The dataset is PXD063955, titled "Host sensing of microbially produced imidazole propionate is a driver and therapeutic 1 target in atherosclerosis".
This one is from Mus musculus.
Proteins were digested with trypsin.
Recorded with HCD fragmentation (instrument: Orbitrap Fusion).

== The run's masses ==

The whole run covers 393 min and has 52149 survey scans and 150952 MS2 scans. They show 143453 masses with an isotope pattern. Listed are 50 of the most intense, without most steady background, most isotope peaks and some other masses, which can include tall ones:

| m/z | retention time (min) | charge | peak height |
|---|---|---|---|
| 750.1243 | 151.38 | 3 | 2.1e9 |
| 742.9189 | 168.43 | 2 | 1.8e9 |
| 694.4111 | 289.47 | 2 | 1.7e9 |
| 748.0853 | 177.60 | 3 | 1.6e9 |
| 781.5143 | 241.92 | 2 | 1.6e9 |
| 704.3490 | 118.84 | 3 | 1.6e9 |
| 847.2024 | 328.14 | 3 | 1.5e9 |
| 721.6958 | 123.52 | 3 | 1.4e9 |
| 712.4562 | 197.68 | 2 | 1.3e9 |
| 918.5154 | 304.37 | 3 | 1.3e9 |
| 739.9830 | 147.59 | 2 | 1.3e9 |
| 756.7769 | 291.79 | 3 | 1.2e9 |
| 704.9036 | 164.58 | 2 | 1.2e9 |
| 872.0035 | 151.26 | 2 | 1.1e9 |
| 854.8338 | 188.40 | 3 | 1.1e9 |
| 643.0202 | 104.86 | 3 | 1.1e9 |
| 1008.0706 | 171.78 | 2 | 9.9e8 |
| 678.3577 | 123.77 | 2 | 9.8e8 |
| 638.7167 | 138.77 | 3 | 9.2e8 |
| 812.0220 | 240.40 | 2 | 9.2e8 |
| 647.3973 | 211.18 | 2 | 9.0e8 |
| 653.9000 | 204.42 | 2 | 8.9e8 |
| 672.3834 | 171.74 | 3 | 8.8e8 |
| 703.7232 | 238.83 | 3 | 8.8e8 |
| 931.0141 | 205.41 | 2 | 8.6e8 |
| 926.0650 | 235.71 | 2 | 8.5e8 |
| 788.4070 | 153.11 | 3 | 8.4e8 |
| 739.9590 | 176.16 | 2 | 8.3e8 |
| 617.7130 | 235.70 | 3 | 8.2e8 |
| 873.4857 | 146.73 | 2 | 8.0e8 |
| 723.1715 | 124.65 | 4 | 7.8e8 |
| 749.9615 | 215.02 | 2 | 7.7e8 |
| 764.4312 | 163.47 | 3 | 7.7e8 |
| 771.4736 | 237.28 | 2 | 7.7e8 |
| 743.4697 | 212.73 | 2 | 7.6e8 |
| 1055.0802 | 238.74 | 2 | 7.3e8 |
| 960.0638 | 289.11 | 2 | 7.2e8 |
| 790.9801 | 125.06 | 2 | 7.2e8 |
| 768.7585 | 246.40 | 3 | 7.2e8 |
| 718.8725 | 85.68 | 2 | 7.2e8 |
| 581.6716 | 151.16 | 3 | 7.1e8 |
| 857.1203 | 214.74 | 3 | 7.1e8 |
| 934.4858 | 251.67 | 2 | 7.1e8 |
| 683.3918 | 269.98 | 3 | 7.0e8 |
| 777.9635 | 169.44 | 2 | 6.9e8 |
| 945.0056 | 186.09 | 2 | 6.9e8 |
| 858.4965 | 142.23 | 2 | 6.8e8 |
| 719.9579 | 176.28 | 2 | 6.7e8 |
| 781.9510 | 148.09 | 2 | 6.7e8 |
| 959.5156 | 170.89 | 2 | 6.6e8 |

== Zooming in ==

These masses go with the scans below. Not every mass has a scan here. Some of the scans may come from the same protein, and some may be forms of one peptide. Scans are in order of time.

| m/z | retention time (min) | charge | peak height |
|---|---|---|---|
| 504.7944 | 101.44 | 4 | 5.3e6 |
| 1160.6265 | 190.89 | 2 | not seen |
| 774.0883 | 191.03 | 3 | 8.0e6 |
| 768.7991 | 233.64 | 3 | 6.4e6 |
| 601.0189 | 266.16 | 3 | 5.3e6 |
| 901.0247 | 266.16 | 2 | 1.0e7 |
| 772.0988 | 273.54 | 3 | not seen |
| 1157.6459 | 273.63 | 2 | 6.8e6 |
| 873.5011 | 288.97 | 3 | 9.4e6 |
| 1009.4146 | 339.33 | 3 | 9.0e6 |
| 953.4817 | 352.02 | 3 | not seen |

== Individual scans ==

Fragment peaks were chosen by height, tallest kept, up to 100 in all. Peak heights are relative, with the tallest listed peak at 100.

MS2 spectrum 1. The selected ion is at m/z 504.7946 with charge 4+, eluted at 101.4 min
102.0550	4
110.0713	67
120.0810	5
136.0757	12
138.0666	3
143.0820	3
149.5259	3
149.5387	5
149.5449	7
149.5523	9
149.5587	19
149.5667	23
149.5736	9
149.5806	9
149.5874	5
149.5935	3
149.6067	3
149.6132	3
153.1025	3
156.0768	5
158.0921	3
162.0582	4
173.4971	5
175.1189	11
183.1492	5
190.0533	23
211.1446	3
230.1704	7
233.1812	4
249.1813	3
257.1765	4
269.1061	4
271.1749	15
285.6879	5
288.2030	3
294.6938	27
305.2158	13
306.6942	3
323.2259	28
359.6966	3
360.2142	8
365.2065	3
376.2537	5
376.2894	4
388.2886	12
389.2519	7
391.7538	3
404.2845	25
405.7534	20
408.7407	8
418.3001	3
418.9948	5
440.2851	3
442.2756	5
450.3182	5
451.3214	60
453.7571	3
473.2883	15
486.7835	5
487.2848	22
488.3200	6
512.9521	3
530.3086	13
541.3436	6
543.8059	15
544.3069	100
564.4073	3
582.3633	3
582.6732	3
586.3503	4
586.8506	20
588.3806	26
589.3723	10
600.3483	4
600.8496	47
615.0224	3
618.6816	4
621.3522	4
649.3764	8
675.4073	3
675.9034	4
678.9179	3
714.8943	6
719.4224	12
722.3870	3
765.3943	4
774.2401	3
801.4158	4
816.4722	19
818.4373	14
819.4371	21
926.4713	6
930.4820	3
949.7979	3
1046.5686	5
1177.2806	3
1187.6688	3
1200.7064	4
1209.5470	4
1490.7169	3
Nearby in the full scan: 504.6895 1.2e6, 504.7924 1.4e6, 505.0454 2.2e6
Best hit: no reliable match

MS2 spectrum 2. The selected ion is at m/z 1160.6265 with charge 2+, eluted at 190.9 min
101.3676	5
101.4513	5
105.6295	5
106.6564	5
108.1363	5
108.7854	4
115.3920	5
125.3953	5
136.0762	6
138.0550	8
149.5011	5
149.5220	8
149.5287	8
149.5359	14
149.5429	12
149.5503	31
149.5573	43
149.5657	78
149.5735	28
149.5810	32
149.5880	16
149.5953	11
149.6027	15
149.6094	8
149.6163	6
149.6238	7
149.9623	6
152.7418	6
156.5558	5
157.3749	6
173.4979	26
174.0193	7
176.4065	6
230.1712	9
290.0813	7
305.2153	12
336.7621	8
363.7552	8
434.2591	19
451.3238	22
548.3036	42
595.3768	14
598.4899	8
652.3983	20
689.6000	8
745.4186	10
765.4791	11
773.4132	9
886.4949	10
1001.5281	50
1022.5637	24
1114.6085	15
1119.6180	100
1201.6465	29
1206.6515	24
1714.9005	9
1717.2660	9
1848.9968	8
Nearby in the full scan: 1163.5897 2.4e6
Best hit: [TMTpro]-ENPQLDISPPC[Carbamidomethyl]LGGSK[TMTpro]
How sure: very strong, 99%
Other contenders: none
From: BolA-like protein 1 (Bola1, Q9D8S9)
Assignments:
- y1, 451.3238
- y3, 595.3768
- y4, 652.3983
- y5, 765.4791
- y7, 1022.5637
- y8, 1119.6180
- y9, 1206.6515
- b1, 434.2591
- b2, 548.3036
- b4, 773.4132
- b5, 886.4949
- b6, 1001.5281
- b7, 1114.6085
- b8, 1201.6465
- a4, 745.4186
- whole tag, 305.2153

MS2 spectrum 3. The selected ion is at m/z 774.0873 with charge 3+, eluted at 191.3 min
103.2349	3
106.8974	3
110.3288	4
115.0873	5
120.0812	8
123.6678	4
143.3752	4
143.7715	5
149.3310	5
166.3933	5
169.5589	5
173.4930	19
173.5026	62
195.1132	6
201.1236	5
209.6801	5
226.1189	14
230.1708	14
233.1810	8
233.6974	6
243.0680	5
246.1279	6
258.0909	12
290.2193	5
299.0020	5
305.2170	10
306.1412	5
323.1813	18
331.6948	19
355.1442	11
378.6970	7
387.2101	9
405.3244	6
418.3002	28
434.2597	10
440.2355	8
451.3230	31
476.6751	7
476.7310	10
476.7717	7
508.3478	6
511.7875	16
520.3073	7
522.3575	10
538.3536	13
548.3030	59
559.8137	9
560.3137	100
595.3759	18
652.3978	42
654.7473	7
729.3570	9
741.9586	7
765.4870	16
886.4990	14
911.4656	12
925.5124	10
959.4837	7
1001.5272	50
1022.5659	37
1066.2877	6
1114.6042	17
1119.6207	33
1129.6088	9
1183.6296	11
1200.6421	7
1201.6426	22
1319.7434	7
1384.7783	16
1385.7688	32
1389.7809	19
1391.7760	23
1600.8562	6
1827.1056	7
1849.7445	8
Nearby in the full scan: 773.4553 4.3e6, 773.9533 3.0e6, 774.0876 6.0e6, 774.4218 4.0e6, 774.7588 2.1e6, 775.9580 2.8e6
The same neutral mass as scan 2, at another charge and at about the same time. Recurring here: scan 2's b7, b8, y1, y3, y4, y5, y7 and y8.
Best hit: [TMTpro]-ENPQLDISPPC[Carbamidomethyl]LGGSK[TMTpro]
How sure: very strong, 99%
Other contenders: none
From: BolA-like protein 1 (Bola1, Q9D8S9)
Assignments:
- y1, 451.3230
- y2, 538.3536
- y3, 595.3759
- y4, 652.3978
- y5, 765.4870
- y6, 925.5124
- y7, 1022.5659
- y7 2+, 511.7875
- y8, 1119.6207
- y8 2+, 560.3137
- y10, 1319.7434
- b1, 434.2597
- b2, 548.3030
- b5, 886.4990
- b6, 1001.5272
- b7, 1114.6042
- b8, 1201.6426
- b8-H2O, 1183.6296
- a2, 520.3073
- internal PP, 195.1132
- internal IS, 201.1236
- internal PQ, 226.1189
- internal PC[Carbamidomethyl], 258.0909
- internal PPC[Carbamidomethyl], 355.1442
- whole tag, 305.2170

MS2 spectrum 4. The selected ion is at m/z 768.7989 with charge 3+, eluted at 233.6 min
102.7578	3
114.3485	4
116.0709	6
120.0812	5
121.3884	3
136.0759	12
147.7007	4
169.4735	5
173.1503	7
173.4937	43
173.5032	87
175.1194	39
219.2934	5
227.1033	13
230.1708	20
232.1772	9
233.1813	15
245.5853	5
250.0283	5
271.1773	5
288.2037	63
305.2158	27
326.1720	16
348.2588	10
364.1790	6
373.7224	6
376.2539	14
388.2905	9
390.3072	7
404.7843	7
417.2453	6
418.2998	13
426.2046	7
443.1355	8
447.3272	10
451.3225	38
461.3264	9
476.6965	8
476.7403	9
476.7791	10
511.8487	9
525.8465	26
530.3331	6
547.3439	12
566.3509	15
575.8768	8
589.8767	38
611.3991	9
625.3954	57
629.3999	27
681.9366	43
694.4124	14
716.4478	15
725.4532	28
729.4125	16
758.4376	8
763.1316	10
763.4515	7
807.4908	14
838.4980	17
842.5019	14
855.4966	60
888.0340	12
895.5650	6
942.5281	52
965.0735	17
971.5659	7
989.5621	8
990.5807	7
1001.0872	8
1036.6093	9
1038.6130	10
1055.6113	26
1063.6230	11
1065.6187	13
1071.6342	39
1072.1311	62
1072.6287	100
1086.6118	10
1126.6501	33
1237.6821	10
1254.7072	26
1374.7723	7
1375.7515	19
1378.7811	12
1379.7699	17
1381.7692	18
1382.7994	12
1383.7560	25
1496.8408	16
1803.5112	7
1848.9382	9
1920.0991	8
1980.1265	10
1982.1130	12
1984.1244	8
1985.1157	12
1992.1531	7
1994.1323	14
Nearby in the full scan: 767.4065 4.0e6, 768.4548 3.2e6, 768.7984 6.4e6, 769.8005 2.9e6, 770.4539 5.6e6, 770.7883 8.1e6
Best hit: [TMTpro]-AK[TMTpro]LEQALSPEVLELR
How sure: very strong, 99%
Other contenders: none
From: BolA-like protein 1 (Bola1, Q9D8S9)
Assignments:
- y1, 175.1194
- y2, 288.2037
- y3, 417.2453
- y4, 530.3331
- y5, 629.3999
- y6, 758.4376
- y7, 855.4966
- y8, 942.5281
- y9, 1055.6113
- y10, 1126.6501
- y11, 1254.7072
- y12, 1383.7560
- y13, 1496.8408
- y14 2+, 965.0735
- b1, 376.2539
- b2 2+, 404.7843
- b3 2+, 461.3264
- b4 2+, 525.8465
- b5 2+, 589.8767
- b6 2+, 625.3954
- b7 2+, 681.9366
- b8 2+, 725.4532
- b10 2+, 838.4980
- b11 2+, 888.0340
- y2-NH3, 271.1773
- y11-NH3, 1237.6821
- b8-H2O 2+, 716.4478
- a1, 348.2588
- prec-NH3 3+, 763.1316
- internal PE, 227.1033
- internal PEV, 326.1720
- whole tag, 305.2158

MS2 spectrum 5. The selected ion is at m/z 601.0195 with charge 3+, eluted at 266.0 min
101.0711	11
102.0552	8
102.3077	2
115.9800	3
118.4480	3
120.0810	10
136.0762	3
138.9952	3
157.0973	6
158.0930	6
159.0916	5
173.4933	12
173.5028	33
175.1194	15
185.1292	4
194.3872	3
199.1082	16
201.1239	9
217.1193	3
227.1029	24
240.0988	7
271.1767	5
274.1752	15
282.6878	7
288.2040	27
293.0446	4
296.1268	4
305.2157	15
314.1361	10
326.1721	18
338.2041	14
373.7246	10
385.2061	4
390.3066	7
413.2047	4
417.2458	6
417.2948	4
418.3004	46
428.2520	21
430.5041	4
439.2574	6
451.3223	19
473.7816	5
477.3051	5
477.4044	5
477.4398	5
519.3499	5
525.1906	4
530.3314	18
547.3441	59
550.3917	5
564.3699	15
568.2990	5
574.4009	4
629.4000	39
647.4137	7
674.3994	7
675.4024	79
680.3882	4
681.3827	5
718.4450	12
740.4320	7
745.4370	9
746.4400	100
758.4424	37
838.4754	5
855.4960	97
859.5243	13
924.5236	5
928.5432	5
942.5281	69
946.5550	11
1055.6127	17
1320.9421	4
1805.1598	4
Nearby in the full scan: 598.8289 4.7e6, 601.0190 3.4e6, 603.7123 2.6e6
Compared with scan 4, this peptide measures about 503.34 Da lighter. The peaks in common include that scan's y2, y3, y4, y5, y6, y7, y8 and y9.
Best hit: [TMTpro]-LEQALSPEVLELR
How sure: very strong, 99%
Other contenders: none
From: BolA-like protein 1 (Bola1, Q9D8S9)
Assignments:
- y1, 175.1194
- y2, 288.2040
- y3, 417.2458
- y4, 530.3314
- y5, 629.4000
- y6, 758.4424
- y7, 855.4960
- y7 2+, 428.2520
- y8, 942.5281
- y9, 1055.6127
- b1, 418.3004
- b2, 547.3441
- b3, 675.4024
- b4, 746.4400
- b5, 859.5243
- b6, 946.5550
- y1-NH3, 158.0930
- y2-NH3, 271.1767
- y6-H2O, 740.4320
- y7-NH3, 838.4754
- y8-H2O, 924.5236
- b6-H2O, 928.5432
- a1, 390.3066
- a2, 519.3499
- a4, 718.4450
- internal AL, 185.1292
- internal PE-CO, 199.1082
- internal LS, 201.1239
- internal PE, 227.1029
- internal SPE-H2O, 296.1268
- internal SPE, 314.1361
- internal PEV, 326.1721
- internal SPEV, 413.2047
- internal PEVL, 439.2574
- internal PEVLE, 568.2990
- internal PEVLEL, 681.3827
- immonium Q, 101.0711
- immonium E, 102.0552
- whole tag, 305.2157

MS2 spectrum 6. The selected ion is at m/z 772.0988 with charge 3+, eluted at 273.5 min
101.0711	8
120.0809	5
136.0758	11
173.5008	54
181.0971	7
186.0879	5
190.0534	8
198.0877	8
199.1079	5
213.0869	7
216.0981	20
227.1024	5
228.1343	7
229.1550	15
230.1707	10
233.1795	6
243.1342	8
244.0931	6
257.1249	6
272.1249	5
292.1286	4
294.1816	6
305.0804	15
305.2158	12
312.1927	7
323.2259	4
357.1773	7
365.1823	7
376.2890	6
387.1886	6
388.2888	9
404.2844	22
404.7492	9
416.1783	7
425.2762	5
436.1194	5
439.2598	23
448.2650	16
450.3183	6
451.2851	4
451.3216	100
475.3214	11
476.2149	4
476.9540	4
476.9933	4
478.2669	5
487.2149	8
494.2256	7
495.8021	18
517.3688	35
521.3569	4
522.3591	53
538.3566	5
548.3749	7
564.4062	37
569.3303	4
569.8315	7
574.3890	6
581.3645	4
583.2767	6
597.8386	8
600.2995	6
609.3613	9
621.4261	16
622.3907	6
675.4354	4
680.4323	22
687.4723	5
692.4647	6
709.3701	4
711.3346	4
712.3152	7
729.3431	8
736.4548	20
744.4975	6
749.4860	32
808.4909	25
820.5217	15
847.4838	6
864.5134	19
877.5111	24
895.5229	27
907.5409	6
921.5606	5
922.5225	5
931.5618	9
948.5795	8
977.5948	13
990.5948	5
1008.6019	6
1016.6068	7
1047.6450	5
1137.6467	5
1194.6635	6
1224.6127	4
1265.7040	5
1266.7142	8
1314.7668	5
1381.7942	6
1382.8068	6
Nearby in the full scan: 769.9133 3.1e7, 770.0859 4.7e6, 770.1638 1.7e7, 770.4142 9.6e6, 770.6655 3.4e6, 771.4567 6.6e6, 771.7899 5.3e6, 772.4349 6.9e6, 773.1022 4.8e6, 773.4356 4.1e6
Best hit: NTAEALEPSPTLILQDVAK[TMTpro]
How sure: very strong, 99%
Other contenders: none
From: Tumor-associated glycoprotein E4 (Pvr, Q60977)
Assignments:
- y1, 451.3216
- y2, 522.3591
- y3, 621.4261
- y4, 736.4548
- y5, 864.5134
- y6, 977.5948
- b2, 216.0981
- b4, 416.1783
- b5, 487.2149
- b6, 600.2995
- b7, 729.3431
- b12, 1224.6127
- y5-NH3, 847.4838
- b2-H2O, 198.0877
- b6-NH3, 583.2767
- b7-H2O, 711.3346
- b7-NH3, 712.3152
- internal AEA, 272.1249
- internal PTL-H2O, 294.1816
- internal PTL, 312.1927
- internal LQD, 357.1773
- internal PTLI, 425.2762
- internal PSPTLI, 609.3613
- immonium Q, 101.0711
- whole tag, 305.2158

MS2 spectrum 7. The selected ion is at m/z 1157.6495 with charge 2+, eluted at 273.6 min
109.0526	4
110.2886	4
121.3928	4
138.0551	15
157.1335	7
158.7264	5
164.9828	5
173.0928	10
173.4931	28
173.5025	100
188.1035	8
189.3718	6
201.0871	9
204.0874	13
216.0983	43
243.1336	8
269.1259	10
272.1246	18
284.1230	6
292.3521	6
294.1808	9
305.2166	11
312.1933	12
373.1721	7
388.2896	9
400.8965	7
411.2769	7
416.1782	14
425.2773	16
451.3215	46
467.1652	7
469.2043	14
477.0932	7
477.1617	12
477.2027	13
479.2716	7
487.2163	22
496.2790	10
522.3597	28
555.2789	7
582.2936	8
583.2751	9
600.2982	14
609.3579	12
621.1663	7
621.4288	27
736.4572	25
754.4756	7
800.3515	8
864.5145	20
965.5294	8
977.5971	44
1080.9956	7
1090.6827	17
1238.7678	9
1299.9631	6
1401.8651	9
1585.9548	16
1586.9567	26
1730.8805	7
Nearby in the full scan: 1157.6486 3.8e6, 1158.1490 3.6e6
Same neutral mass as scan 6, in a different charge state and at about the same time. The peaks in common include that scan's b5, b6, y1, y2, y3, y4, y5 and y6.
Best hit: NTAEALEPSPTLILQDVAK[TMTpro]
How sure: very strong, 99%
Other contenders: none
From: Tumor-associated glycoprotein E4 (Pvr, Q60977)
Assignments:
- y1, 451.3215
- y2, 522.3597
- y3, 621.4288
- y4, 736.4572
- y5, 864.5145
- y6, 977.5971
- y7, 1090.6827
- y10, 1401.8651
- y12, 1585.9548
- b2, 216.0983
- b4, 416.1782
- b5, 487.2163
- b6, 600.2982
- b3-H2O, 269.1259
- b5-H2O, 469.2043
- b6-H2O, 582.2936
- b6-NH3, 583.2751
- a2, 188.1035
- internal TA, 173.0928
- internal AE, 201.0871
- internal LE, 243.1336
- internal AEA, 272.1246
- internal PTL-H2O, 294.1808
- internal PTL, 312.1933
- internal TAEA, 373.1721
- internal PTLI, 425.2773
- internal PSPTL, 496.2790
- whole tag, 305.2166
- y12 M+1, 1586.9567

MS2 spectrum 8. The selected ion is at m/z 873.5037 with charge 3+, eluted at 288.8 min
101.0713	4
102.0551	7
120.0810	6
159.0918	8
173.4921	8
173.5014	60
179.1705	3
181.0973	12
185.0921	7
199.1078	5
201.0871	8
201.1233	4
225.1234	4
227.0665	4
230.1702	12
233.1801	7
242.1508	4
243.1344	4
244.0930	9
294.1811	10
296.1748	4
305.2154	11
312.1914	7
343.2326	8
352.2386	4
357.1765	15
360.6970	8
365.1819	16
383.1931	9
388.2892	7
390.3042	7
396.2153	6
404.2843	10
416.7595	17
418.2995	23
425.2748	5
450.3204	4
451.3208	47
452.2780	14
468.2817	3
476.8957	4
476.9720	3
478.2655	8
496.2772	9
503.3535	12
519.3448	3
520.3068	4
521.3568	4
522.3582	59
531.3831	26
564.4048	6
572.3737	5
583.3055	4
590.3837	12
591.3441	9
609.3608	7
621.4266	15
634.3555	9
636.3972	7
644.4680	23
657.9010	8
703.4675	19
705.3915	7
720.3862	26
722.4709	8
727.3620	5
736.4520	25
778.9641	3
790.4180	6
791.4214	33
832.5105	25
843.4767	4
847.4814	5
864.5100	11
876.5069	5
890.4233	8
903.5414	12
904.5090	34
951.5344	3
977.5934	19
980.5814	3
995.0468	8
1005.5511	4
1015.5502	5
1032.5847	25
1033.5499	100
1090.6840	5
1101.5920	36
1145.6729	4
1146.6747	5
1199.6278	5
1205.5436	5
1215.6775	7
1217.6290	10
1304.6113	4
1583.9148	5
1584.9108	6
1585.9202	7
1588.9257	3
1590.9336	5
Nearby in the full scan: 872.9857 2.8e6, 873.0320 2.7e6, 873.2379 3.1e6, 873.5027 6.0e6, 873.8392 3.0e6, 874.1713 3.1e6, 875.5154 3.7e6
Against scan 7, the neutral mass is about 304.20 Da heavier. Shared peaks include scan 7's y1, y2, y3, y4, y5, y6 and y7. Shifted by that mass: scan 7's b2 to 520.3068, b4 to 720.3862, b5 to 791.4214, b6 to 904.5090.
Best hit: [TMTpro]-NTAEALEPSPTLILQDVAK[TMTpro]
How sure: very strong, 99%
Other contenders: none
From: Tumor-associated glycoprotein E4 (Pvr, Q60977)
Assignments:
- y1, 451.3208
- y2, 522.3582
- y3, 621.4266
- y4, 736.4520
- y5, 864.5100
- y6, 977.5934
- y7, 1090.6840
- b2, 520.3068
- b3, 591.3441
- b4, 720.3862
- b5, 791.4214
- b6, 904.5090
- b7, 1033.5499
- b9, 1217.6290
- y5-NH3, 847.4814
- b7-H2O, 1015.5502
- b9-H2O, 1199.6278
- a6, 876.5069
- a7, 1005.5511
- internal PTL-H2O, 294.1811
- internal PTL, 312.1914
- internal LQD, 357.1765
- internal PSPT, 383.1931
- internal PTLI, 425.2748
- internal PSPTL, 496.2772
- internal PSPTLI, 609.3608
- immonium Q, 101.0713
- immonium E, 102.0551
- whole tag, 305.2154

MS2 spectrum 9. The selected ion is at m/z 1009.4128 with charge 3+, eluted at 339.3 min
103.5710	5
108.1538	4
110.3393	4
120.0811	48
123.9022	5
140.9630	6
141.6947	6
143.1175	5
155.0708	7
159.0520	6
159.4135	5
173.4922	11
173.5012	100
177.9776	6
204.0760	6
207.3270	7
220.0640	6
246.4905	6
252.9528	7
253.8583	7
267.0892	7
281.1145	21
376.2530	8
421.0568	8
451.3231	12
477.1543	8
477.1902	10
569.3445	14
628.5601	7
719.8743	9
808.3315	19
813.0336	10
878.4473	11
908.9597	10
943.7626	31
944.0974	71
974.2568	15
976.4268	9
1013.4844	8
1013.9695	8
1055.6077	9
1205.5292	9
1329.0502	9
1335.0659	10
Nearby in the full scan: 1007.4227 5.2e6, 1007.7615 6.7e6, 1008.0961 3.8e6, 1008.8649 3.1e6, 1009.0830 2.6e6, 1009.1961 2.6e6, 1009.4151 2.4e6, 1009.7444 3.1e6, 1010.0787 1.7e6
Best hit: not identified

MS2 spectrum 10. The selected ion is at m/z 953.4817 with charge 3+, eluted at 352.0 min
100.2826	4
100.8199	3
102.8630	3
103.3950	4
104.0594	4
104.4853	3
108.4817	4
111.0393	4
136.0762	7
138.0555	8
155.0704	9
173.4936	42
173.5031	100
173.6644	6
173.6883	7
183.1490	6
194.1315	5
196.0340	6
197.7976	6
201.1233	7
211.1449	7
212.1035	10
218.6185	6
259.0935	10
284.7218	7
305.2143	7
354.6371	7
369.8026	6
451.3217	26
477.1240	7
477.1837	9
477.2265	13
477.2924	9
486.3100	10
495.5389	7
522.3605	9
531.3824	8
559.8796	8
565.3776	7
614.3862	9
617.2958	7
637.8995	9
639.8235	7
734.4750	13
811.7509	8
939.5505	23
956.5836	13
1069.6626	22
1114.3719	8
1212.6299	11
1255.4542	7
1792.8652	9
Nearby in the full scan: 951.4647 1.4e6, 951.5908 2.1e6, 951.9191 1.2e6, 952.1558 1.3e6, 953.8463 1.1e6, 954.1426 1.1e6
Best hit: unidentified

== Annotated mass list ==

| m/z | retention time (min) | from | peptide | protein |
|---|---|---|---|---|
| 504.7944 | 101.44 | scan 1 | unlabelled | - |
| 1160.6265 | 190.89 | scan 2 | [TMTpro]-ENPQLDISPPC[Carbamidomethyl]LGGSK[TMTpro] | Bola1 |
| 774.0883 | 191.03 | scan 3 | [TMTpro]-ENPQLDISPPC[Carbamidomethyl]LGGSK[TMTpro] | Bola1 |
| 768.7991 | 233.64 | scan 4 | [TMTpro]-AK[TMTpro]LEQALSPEVLELR | Bola1 |
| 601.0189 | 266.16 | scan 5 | [TMTpro]-LEQALSPEVLELR | Bola1 |
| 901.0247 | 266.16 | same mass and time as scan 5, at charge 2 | [TMTpro]-LEQALSPEVLELR | Bola1 |
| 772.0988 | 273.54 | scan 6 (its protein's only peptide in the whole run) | NTAEALEPSPTLILQDVAK[TMTpro] | Pvr (rests on one peptide) |
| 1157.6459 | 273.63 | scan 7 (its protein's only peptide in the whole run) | NTAEALEPSPTLILQDVAK[TMTpro] | Pvr (rests on one peptide) |
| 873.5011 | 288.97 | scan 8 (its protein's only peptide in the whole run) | [TMTpro]-NTAEALEPSPTLILQDVAK[TMTpro] | Pvr (rests on one peptide) |
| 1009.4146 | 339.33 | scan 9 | unlabelled | - |
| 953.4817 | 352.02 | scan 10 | unlabelled | - |

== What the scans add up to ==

- Scans 2, 3, 4 and 5: 3 peptides of BolA-like protein 1 (Bola1, Q9D8S9). These scans cover residues 38-52 and 116-131 of its 137 residues.